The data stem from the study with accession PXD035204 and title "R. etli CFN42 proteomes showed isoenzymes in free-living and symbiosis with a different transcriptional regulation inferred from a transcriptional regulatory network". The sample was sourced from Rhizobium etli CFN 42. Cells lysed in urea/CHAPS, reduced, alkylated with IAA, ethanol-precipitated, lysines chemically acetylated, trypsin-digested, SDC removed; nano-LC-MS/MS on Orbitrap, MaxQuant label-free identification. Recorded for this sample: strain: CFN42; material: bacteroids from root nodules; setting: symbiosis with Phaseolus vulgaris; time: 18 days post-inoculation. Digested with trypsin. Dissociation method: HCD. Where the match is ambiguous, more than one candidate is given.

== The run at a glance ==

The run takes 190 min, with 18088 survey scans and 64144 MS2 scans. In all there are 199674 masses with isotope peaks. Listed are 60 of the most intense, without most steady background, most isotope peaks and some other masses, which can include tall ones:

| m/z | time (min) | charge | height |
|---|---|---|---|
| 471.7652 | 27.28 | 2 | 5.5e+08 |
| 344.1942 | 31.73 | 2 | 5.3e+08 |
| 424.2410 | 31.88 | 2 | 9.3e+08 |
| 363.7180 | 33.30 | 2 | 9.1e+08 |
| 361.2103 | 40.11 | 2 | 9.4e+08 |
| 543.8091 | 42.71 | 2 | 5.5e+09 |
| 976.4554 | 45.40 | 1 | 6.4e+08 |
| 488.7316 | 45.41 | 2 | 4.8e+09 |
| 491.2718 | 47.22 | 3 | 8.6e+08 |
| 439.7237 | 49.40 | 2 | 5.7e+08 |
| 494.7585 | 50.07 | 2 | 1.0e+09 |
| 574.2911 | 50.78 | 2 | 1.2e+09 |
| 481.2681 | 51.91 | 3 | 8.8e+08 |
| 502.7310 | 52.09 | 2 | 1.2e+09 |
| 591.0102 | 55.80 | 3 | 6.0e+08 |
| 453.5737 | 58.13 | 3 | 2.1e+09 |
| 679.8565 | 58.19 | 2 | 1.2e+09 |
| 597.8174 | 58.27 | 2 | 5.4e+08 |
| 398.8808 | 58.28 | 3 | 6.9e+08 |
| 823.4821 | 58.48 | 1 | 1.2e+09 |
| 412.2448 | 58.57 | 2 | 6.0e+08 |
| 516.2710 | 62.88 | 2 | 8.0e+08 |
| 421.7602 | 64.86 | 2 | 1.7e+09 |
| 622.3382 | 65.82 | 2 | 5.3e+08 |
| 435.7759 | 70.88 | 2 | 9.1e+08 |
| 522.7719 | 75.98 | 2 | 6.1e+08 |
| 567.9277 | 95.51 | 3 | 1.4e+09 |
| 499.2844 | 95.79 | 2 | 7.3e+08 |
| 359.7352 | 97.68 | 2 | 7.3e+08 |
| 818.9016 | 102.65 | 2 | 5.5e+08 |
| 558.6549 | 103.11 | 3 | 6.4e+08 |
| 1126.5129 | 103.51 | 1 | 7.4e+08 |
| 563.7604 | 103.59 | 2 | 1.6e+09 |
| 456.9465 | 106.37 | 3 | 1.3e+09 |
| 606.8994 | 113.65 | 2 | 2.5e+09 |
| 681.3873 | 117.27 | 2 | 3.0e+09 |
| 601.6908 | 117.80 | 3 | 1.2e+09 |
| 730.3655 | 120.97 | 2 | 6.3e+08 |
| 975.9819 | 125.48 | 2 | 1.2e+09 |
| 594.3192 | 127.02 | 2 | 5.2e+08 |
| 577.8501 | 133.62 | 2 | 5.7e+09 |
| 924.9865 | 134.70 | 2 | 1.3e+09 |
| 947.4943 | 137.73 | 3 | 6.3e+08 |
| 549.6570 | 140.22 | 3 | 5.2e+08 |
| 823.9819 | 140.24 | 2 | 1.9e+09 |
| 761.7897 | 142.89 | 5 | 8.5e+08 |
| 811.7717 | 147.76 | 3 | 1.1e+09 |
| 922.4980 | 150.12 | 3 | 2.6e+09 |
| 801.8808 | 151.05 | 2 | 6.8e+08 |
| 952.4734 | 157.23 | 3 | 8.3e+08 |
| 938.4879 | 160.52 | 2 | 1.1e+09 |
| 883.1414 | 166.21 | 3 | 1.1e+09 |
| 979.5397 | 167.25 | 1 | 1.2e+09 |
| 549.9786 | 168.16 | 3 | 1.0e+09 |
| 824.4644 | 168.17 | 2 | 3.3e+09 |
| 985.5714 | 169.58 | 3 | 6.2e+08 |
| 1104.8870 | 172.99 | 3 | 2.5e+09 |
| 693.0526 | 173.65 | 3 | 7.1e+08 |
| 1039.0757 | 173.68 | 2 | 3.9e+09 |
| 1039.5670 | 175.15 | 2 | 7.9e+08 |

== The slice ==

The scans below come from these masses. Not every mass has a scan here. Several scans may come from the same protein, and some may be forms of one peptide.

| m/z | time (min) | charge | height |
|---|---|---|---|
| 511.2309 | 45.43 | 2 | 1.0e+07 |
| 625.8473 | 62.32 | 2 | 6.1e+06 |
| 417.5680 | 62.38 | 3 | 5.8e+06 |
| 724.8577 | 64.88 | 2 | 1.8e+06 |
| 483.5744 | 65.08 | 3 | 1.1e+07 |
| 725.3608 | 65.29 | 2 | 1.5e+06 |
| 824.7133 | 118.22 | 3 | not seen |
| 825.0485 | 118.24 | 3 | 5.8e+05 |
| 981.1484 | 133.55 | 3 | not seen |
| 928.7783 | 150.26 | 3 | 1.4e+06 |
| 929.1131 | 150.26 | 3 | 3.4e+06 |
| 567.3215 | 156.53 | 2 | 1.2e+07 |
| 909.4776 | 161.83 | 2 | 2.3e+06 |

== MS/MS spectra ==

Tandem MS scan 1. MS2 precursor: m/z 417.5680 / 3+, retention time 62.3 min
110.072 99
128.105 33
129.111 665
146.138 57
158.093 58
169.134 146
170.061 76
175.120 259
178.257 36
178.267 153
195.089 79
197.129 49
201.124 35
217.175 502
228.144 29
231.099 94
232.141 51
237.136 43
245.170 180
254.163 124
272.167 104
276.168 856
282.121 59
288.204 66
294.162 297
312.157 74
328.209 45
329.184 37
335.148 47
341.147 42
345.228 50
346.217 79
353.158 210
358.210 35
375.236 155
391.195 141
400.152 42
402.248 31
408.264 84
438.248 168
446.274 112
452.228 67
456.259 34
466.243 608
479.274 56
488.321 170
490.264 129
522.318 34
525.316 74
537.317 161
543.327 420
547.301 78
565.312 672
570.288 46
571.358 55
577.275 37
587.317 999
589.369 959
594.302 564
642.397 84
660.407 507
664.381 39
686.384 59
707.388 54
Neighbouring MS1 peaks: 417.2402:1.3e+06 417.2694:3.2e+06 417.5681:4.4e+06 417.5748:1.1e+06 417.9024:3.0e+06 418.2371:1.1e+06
Peptide candidates: {"HGSAIVVPVDTR": "near certain, 99%"}
Source protein: Probable transcriptional regulator protein, AraC family (RHE_CH01433, Q2KAA0)
Peak identities: 175.120 y1 | 276.168 y2 | 391.195 y3 | 490.264 y4 | 587.317 y5 | 294.162 y5++ | 686.384 y6 | 195.089 b2 | 282.121 b3 | 353.158 b4 | 466.243 b5 | 565.312 b6 | 664.381 b7 | 158.093 y1-NH3 | 570.288 y5-NH3 | 335.148 b4-H2O | 547.301 b6-H2O | 438.248 a5 | 537.317 a6 | 169.134 internal-VP-CO | 197.129 internal-VP | 312.157 internal-PVD | 329.184 internal-GSAI | 110.072 immonium H
Probable second peptide in the scan: RPPQDIPTIGR, charge 3, m/z 417.24; its peaks: 232.141 y2 | 254.163 b2 | 345.228 y3 | 446.274 y4 | 479.274 b4 | 543.327 y5 | 594.302 b5 | 707.388 b6

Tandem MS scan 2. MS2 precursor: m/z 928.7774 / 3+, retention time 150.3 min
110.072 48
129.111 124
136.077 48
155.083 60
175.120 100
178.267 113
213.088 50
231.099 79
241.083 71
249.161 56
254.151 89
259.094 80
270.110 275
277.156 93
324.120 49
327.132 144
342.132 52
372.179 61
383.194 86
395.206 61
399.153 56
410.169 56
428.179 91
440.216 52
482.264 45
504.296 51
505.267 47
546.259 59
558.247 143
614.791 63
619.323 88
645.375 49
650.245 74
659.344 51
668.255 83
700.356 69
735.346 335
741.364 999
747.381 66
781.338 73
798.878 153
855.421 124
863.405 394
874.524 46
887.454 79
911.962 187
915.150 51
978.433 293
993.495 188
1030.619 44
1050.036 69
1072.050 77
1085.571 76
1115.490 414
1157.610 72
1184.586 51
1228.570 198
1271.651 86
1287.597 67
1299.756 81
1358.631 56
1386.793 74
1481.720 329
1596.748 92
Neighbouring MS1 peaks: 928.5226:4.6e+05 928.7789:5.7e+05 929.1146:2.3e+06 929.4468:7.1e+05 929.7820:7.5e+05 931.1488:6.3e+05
Peptide candidates: {"EETGPGDLYLIDPGVIHDGAPGGEGYR": "near certain, 99%"}
Source protein: Probable transcriptional regulator protein, AraC family (RHE_CH01433, Q2KAA0)
Peak identities: 175.120 y1 | 395.206 y3 | 735.346 y7 | 863.405 y9 | 978.433 y10 | 1115.490 y11 | 558.247 y11++ | 1228.570 y12 | 614.791 y12++ | 1481.720 y15 | 741.364 y15++ | 1596.748 y16 | 798.878 y16++ | 855.421 y17++ | 911.962 y18++ | 993.495 y19++ | 1050.036 y20++ | 1184.586 y23++ | 259.094 b2 | 241.083 b2-H2O | 342.132 b3-H2O | 399.153 b4-H2O | 668.255 b7-H2O | 781.338 b8-H2O | 231.099 a2 | 155.083 internal-GP | 213.088 internal-DP | 249.161 internal-LY-CO | 254.151 internal-PGV | 270.110 internal-PGD | 277.156 internal-LY | 327.132 internal-GPGD | 383.194 internal-PGDL | 504.296 internal-PGVIH | 505.267 internal-DLYL | 546.259 internal-PGDLY | 619.323 internal-PGVIHD | 659.344 internal-PGDLYL | 110.072 immonium H | 136.077 immonium Y

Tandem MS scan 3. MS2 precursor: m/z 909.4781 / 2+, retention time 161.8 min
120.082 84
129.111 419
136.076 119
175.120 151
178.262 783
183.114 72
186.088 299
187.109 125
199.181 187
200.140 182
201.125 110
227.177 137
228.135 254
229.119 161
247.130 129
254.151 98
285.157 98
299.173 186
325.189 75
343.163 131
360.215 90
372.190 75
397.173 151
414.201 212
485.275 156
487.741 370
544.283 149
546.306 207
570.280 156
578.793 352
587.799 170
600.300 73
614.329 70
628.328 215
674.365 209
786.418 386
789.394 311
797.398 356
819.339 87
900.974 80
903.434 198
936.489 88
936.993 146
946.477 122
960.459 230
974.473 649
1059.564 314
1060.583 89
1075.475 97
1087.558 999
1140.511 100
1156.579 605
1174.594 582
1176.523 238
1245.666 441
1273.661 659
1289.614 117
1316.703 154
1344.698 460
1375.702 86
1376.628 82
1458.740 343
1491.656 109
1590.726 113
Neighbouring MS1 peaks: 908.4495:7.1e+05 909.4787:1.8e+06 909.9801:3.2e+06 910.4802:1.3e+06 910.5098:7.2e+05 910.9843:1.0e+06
Peptide candidates: {"REFIQDNALSVANLDI": "near certain, 99%"}
Source protein: DNA gyrase subunit B (gyrB, Q2KE90)
Peak identities: 247.130 y2 | 360.215 y3 | 546.306 b4 | 674.365 b5 | 789.394 b6 | 903.434 b7 | 974.473 b8 | 487.741 b8++ | 1087.558 b9 | 544.283 b9++ | 1174.594 b10 | 587.799 b10++ | 1273.661 b11 | 1344.698 b12 | 1458.740 b13 | 786.418 b14++ | 229.119 y2-H2O | 1156.579 b10-H2O | 578.793 b10-H2O++ | 628.328 b11-H2O++ | 946.477 a8 | 1059.564 a9 | 1245.666 a11 | 1316.703 a12 | 183.114 internal-LS-H2O | 186.088 internal-NA | 187.109 internal-SV | 200.140 internal-NL-CO | 201.125 internal-LS | 228.135 internal-NL | 285.157 internal-VAN | 299.173 internal-NAL | 343.163 internal-NLD | 372.190 internal-SVAN | 414.201 internal-DNAL | 120.082 immonium F

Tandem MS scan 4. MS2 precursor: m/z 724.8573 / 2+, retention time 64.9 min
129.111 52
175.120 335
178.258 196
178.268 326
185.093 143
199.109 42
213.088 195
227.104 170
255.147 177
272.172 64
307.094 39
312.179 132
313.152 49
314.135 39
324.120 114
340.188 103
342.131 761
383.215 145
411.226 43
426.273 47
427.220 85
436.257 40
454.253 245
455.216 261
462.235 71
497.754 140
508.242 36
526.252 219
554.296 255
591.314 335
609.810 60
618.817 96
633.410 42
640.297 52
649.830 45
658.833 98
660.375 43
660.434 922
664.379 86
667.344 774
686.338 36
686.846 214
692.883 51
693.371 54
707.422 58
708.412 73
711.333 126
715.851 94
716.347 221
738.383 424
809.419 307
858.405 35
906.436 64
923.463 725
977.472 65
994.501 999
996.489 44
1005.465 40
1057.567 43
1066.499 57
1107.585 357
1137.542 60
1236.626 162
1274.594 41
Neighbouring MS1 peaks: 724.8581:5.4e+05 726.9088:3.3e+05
Peptide candidates: {"DPELANAFHAAHR": "near certain, 99%"}
Source protein: Probable transcriptional regulator protein, AraC family (RHE_CH01433, Q2KAA0)
Peak identities: 175.120 y1 | 312.179 y2 | 383.215 y3 | 454.253 y4 | 591.314 y5 | 738.383 y6 | 809.419 y7 | 923.463 y8 | 462.235 y8++ | 994.501 y9 | 497.754 y9++ | 1107.585 y10 | 554.296 y10++ | 1236.626 y11 | 618.817 y11++ | 667.344 y12++ | 213.088 b2 | 342.131 b3 | 455.216 b4 | 526.252 b5 | 640.297 b6 | 711.333 b7 | 858.405 b8 | 1066.499 b10 | 1137.542 b11 | 1274.594 b12 | 906.436 y8-NH3 | 977.472 y9-NH3 | 609.810 y11-H2O++ | 658.833 y12-NH3++ | 324.120 b3-H2O | 508.242 b5-H2O | 185.093 a2 | 314.135 a3 | 427.220 a4 | 715.851 precursor-H2O++ | 716.347 precursor-NH3++ | 199.109 internal-PE-CO | 227.104 internal-PE | 340.188 internal-PEL | 411.226 internal-PELA

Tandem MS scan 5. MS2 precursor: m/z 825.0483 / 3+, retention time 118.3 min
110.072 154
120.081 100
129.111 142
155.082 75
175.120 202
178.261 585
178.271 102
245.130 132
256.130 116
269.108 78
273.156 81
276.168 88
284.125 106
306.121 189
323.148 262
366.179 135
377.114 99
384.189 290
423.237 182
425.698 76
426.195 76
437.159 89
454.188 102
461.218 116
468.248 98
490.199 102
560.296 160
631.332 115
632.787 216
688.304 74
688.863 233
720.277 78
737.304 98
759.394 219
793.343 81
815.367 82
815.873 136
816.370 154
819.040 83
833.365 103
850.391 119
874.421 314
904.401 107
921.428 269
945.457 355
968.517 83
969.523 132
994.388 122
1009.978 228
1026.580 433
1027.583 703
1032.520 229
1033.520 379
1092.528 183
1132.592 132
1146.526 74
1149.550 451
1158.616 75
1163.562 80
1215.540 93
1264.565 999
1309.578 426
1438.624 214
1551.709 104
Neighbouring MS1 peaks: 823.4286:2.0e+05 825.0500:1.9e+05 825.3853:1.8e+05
Peptide candidates: {"QGHMPADIALEC(cam)GFADQAHFTR at M+1": "near certain, 99%"}
Source protein: Probable transcriptional regulator protein, AraC family (RHE_CH01433, Q2KAA0)
Peak identities: 175.120 y1 | 276.168 y2 | 423.237 y3 | 560.296 y4 | 631.332 y5 | 759.394 y6 | 874.421 y7 | 945.457 y8 | 1092.528 y9 | 1149.550 y10 | 1309.578 y11 | 1438.624 y12 | 1551.709 y13 | 1009.978 y18++ | 323.148 b3 | 454.188 b4 | 737.304 b7 | 850.391 b8 | 425.698 b8++ | 921.428 b9 | 461.218 b9++ | 1163.562 b11 | 306.121 b3-NH3 | 437.159 b4-NH3 | 720.277 b7-NH3 | 833.365 b8-NH3 | 904.401 b9-NH3 | 1146.526 b11-NH3 | 426.195 a4 | 819.040 precursor-NH3+++ | 269.108 internal-HM | 284.125 internal-PAD | 468.248 internal-PADIA | 110.072 immonium H | 120.081 immonium F

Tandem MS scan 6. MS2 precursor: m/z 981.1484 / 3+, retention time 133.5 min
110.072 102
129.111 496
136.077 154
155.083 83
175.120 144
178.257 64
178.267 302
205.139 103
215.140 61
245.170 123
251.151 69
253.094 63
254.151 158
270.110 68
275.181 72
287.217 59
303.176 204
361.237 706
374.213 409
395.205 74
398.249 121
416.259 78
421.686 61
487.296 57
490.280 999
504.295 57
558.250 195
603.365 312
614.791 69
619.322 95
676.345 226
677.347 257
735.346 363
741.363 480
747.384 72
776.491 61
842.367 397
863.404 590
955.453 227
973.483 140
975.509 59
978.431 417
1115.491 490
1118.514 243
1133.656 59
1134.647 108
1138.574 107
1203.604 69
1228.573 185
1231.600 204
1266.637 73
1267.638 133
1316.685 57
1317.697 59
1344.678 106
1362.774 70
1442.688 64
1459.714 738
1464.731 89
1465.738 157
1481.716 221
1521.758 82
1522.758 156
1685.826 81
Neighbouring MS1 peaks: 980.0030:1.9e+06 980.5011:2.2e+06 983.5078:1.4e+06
Peptide candidates: {"REETGPGDLYLIDPGVIHDGAPGGEGYR at M+1": "very likely, 90%"}
Source protein: Probable transcriptional regulator protein, AraC family (RHE_CH01433, Q2KAA0)
Peak identities: 175.120 y1 | 395.205 y3 | 735.346 y7 | 863.404 y9 | 978.431 y10 | 1115.491 y11 | 558.250 y11++ | 1228.573 y12 | 614.791 y12++ | 1481.716 y15 | 741.363 y15++ | 842.367 b8 | 421.686 b8++ | 955.453 b9 | 1118.514 b10 | 1231.600 b11 | 1344.678 b12 | 1459.714 b13 | 1442.688 b13-NH3 | 973.483 b18-NH3++ | 1203.604 a11 | 1316.685 a12 | 155.083 internal-GP | 251.151 internal-IH | 253.094 internal-HD | 254.151 internal-PGV | 270.110 internal-PGD | 504.295 internal-PGVIH | 619.322 internal-PGVIHD | 110.072 immonium H | 136.077 immonium Y | 1317.697 a12 isotope

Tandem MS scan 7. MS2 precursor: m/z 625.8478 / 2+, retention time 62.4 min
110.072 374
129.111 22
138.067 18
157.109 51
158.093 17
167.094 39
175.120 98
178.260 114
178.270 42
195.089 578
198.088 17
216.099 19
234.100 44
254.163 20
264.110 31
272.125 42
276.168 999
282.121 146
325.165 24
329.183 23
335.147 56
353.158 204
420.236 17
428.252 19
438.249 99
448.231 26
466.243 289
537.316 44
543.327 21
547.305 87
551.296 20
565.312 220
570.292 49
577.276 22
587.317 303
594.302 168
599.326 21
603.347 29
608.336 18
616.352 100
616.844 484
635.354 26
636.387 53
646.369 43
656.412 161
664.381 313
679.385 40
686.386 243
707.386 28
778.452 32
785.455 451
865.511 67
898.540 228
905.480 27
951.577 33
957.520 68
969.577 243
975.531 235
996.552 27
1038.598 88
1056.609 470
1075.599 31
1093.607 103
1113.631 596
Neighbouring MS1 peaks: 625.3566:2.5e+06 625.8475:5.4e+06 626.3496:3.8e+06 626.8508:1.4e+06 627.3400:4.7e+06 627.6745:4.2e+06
Same neutral mass as scan 1, at another charge and at about the same time. Recurring here: scan 1's b4, b5, b6, b7, y1, y2, y5 and y6.
Peptide candidates: {"HGSAIVVPVDTR": "near certain, 99%"}
Source protein: Probable transcriptional regulator protein, AraC family (RHE_CH01433, Q2KAA0)
Peak identities: 175.120 y1 | 276.168 y2 | 587.317 y5 | 686.386 y6 | 785.455 y7 | 898.540 y8 | 969.577 y9 | 1056.609 y10 | 1113.631 y11 | 195.089 b2 | 282.121 b3 | 353.158 b4 | 466.243 b5 | 565.312 b6 | 664.381 b7 | 975.531 b10 | 157.109 y1-H2O | 158.093 y1-NH3 | 570.292 y5-NH3 | 1038.598 y10-H2O | 264.110 b3-H2O | 335.147 b4-H2O | 448.231 b5-H2O | 547.305 b6-H2O | 646.369 b7-H2O | 957.520 b10-H2O | 167.094 a2 | 325.165 a4 | 438.249 a5 | 537.316 a6 | 636.387 a7 | 616.844 precursor-H2O++ | 198.088 internal-GSA-H2O | 216.099 internal-GSA | 329.183 internal-GSAI | 110.072 immonium H
Probable second peptide in the scan: RPPQDIPTIGR, charge 2, m/z 625.36; its peaks: 254.163 b2 | 543.327 y5 | 594.302 b5 | 656.412 y6 | 707.386 b6 | 996.552 y9 | 1075.599 b10 | 1093.607 y10

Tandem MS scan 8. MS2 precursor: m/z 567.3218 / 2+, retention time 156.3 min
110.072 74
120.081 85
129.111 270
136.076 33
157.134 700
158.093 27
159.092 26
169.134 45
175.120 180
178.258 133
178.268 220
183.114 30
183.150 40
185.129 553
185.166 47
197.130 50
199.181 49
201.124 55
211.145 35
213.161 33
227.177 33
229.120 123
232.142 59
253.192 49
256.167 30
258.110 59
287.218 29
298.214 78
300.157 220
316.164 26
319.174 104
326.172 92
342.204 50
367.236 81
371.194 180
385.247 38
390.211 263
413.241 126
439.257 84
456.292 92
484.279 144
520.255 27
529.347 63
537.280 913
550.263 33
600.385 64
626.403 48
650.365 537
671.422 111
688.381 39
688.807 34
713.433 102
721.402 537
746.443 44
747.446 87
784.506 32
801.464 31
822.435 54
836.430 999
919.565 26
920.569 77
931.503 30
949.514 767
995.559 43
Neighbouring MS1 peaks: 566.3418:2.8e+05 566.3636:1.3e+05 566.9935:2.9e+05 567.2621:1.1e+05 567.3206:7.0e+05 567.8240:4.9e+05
Peptide candidates: {"ALLDAIFASGR": "near certain, 99%"}
Source protein: DNA gyrase subunit B (gyrB, Q2KE90)
Peak identities: 175.120 y1 | 232.142 y2 | 319.174 y3 | 390.211 y4 | 537.280 y5 | 650.365 y6 | 721.402 y7 | 836.430 y8 | 949.514 y9 | 185.129 b2 | 298.214 b3 | 413.241 b4 | 484.279 b5 | 158.093 y1-NH3 | 520.255 y5-NH3 | 931.503 y9-H2O | 157.134 a2 | 385.247 a4 | 199.181 internal-LL-CO | 201.124 internal-LD-CO | 227.177 internal-LL | 229.120 internal-LD | 300.157 internal-LDA | 342.204 internal-LLD | 120.081 immonium F

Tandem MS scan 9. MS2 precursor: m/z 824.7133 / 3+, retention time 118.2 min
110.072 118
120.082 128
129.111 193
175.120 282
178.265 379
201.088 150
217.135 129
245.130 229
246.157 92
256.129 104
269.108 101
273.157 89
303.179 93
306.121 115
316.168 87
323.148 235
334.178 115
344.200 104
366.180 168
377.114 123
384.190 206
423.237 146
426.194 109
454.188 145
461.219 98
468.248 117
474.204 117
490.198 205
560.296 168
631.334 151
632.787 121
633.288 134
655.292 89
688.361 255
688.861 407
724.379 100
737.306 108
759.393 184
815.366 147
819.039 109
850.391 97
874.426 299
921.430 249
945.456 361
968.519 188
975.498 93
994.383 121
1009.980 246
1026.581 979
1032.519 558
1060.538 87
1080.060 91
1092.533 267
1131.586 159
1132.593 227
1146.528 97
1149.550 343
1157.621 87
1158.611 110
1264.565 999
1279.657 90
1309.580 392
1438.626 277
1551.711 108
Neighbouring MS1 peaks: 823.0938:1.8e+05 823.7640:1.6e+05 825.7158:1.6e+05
Peptide candidates: {"QGHMPADIALEC(cam)GFADQAHFTR": "near certain, 99%"}
Source protein: Probable transcriptional regulator protein, AraC family (RHE_CH01433, Q2KAA0)
Peak identities: 175.120 y1 | 423.237 y3 | 560.296 y4 | 631.334 y5 | 316.168 y5++ | 759.393 y6 | 874.426 y7 | 945.456 y8 | 1092.533 y9 | 1149.550 y10 | 1309.580 y11 | 655.292 y11++ | 1438.626 y12 | 1551.711 y13 | 1009.980 y18++ | 323.148 b3 | 454.188 b4 | 737.306 b7 | 850.391 b8 | 921.430 b9 | 461.219 b9++ | 306.121 b3-NH3 | 1146.528 b11-NH3 | 426.194 a4 | 819.039 precursor-NH3+++ | 468.248 internal-PADIA | 474.204 internal-ALEC(cam) | 110.072 immonium H | 120.082 immonium F

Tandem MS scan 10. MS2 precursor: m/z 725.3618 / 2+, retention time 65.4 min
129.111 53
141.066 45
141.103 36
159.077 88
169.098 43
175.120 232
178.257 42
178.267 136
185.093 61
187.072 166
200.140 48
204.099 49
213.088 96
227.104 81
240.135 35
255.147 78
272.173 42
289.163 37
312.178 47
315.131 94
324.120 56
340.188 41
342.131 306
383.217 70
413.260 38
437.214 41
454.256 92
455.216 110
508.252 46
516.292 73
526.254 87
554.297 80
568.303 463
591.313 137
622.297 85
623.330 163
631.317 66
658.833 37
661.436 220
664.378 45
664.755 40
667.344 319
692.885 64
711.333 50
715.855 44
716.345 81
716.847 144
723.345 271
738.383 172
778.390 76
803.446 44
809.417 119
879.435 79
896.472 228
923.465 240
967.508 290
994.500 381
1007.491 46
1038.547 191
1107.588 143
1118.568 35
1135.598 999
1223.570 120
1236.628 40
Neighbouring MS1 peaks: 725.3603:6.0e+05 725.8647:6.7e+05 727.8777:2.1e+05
Peptide candidates: {"DPELANAFHAAHR at M+1": "near certain, 99%"}
Source protein: Probable transcriptional regulator protein, AraC family (RHE_CH01433, Q2KAA0)
Peak identities: 175.120 y1 | 312.178 y2 | 383.217 y3 | 454.256 y4 | 591.313 y5 | 738.383 y6 | 809.417 y7 | 923.465 y8 | 994.500 y9 | 1107.588 y10 | 554.297 y10++ | 1236.628 y11 | 667.344 y12++ | 213.088 b2 | 342.131 b3 | 455.216 b4 | 526.254 b5 | 711.333 b7 | 658.833 y12-NH3++ | 324.120 b3-H2O | 185.093 a2 | 715.855 precursor-H2O++ | 716.345 precursor-NH3++ | 340.188 internal-PEL | 716.847 precursor-NH3++ isotope

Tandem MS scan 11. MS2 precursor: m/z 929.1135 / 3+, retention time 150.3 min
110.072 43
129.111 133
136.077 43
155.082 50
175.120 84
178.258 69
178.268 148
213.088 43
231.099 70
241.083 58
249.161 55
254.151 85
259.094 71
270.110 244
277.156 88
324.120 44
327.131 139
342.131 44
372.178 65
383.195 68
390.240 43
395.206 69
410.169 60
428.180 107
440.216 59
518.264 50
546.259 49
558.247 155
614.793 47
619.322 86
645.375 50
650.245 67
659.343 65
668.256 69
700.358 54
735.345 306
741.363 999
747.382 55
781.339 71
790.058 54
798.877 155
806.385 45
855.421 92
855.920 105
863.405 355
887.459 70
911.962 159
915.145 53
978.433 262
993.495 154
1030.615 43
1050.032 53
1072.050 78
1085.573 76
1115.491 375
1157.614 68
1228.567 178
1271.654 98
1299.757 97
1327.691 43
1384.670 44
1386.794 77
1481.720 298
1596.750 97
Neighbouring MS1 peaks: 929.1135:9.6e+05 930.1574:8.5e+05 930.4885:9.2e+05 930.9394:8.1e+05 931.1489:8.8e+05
Peptide candidates: {"EETGPGDLYLIDPGVIHDGAPGGEGYR at M+1": "near certain, 99%"}
Source protein: Probable transcriptional regulator protein, AraC family (RHE_CH01433, Q2KAA0)
Peak identities: 175.120 y1 | 395.206 y3 | 735.345 y7 | 806.385 y8 | 863.405 y9 | 978.433 y10 | 1115.491 y11 | 558.247 y11++ | 1228.567 y12 | 614.793 y12++ | 1384.670 y14 | 1481.720 y15 | 741.363 y15++ | 1596.750 y16 | 798.877 y16++ | 855.421 y17++ | 911.962 y18++ | 993.495 y19++ | 1050.032 y20++ | 259.094 b2 | 241.083 b2-H2O | 342.131 b3-H2O | 668.256 b7-H2O | 781.339 b8-H2O | 231.099 a2 | 155.082 internal-GP | 213.088 internal-DP | 249.161 internal-LY-CO | 254.151 internal-PGV | 270.110 internal-PGD | 277.156 internal-LY | 327.131 internal-GPGD | 383.195 internal-PGDL | 390.240 internal-LYL | 546.259 internal-PGDLY | 619.322 internal-PGVIHD | 659.343 internal-PGDLYL | 110.072 immonium H | 136.077 immonium Y | 855.920 y17++ isotope

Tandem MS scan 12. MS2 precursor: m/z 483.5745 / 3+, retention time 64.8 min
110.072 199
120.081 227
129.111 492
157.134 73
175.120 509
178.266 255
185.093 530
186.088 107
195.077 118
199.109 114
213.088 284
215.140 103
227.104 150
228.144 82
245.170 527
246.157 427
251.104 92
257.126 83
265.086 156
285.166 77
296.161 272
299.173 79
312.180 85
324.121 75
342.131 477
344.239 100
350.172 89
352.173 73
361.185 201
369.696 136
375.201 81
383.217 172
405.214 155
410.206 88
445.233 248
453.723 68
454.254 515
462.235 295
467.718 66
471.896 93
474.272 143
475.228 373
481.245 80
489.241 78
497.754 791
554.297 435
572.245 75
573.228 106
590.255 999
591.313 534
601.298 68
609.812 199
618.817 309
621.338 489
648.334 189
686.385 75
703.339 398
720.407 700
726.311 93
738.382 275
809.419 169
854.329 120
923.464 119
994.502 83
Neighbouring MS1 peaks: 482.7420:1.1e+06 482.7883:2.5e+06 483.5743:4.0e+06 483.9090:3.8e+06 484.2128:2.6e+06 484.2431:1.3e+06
The same neutral mass as scan 4, at another charge and at about the same time. The peaks in common include scan 4's y6, y7, y8, y8++, y9, y9++, y10++ and y11++.
Peptide candidates: {"DPELANAFHAAHR": "near certain, 99%"}
Source protein: Probable transcriptional regulator protein, AraC family (RHE_CH01433, Q2KAA0)
Peak identities: 175.120 y1 | 312.180 y2 | 383.217 y3 | 454.254 y4 | 591.313 y5 | 296.161 y5++ | 738.382 y6 | 369.696 y6++ | 809.419 y7 | 405.214 y7++ | 923.464 y8 | 462.235 y8++ | 994.502 y9 | 497.754 y9++ | 554.297 y10++ | 618.817 y11++ | 445.233 y12+++ | 213.088 b2 | 342.131 b3 | 361.185 y6-NH3++ | 453.723 y8-NH3++ | 489.241 y9-NH3++ | 609.812 y11-H2O++ | 195.077 b2-H2O | 324.121 b3-H2O | 185.093 a2 | 186.088 internal-AN | 199.109 internal-PE-CO | 227.104 internal-PE | 257.126 internal-ANA | 299.173 internal-LAN | 110.072 immonium H | 120.081 immonium F

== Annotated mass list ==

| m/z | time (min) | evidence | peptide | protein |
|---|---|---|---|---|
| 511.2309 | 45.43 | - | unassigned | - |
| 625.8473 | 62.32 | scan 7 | HGSAIVVPVDTR | Probable transcriptional regulator protein, AraC family (Q2KAA0) |
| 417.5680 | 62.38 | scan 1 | HGSAIVVPVDTR | Probable transcriptional regulator protein, AraC family (Q2KAA0) |
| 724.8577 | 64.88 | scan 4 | DPELANAFHAAHR | Probable transcriptional regulator protein, AraC family (Q2KAA0) |
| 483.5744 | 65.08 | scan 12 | DPELANAFHAAHR | Probable transcriptional regulator protein, AraC family (Q2KAA0) |
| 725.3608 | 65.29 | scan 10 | DPELANAFHAAHR at M+1 | Probable transcriptional regulator protein, AraC family (Q2KAA0) |
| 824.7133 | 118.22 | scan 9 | QGHMPADIALEC(cam)GFADQAHFTR | Probable transcriptional regulator protein, AraC family (Q2KAA0) |
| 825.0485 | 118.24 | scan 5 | QGHMPADIALEC(cam)GFADQAHFTR at M+1 | Probable transcriptional regulator protein, AraC family (Q2KAA0) |
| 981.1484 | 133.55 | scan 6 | REETGPGDLYLIDPGVIHDGAPGGEGYR at M+1 | Probable transcriptional regulator protein, AraC family (Q2KAA0) |
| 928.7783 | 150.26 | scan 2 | EETGPGDLYLIDPGVIHDGAPGGEGYR | Probable transcriptional regulator protein, AraC family (Q2KAA0) |
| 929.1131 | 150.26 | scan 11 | EETGPGDLYLIDPGVIHDGAPGGEGYR at M+1 | Probable transcriptional regulator protein, AraC family (Q2KAA0) |
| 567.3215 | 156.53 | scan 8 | ALLDAIFASGR | gyrB |
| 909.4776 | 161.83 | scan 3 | REFIQDNALSVANLDI | gyrB |

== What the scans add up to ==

- Scans 1, 2, 4, 5, 6, 7, 9, 10, 11 and 12: 5 peptides of Probable transcriptional regulator protein, AraC family (RHE_CH01433, Q2KAA0). These scans cover residues 58-85, 121-133, 159-170 and 236-257 of its 273 residues.
- Scans 3 and 8: 2 peptides of DNA gyrase subunit B (gyrB, Q2KE90). These scans cover residues 728-738 and 796-811 of its 811 residues.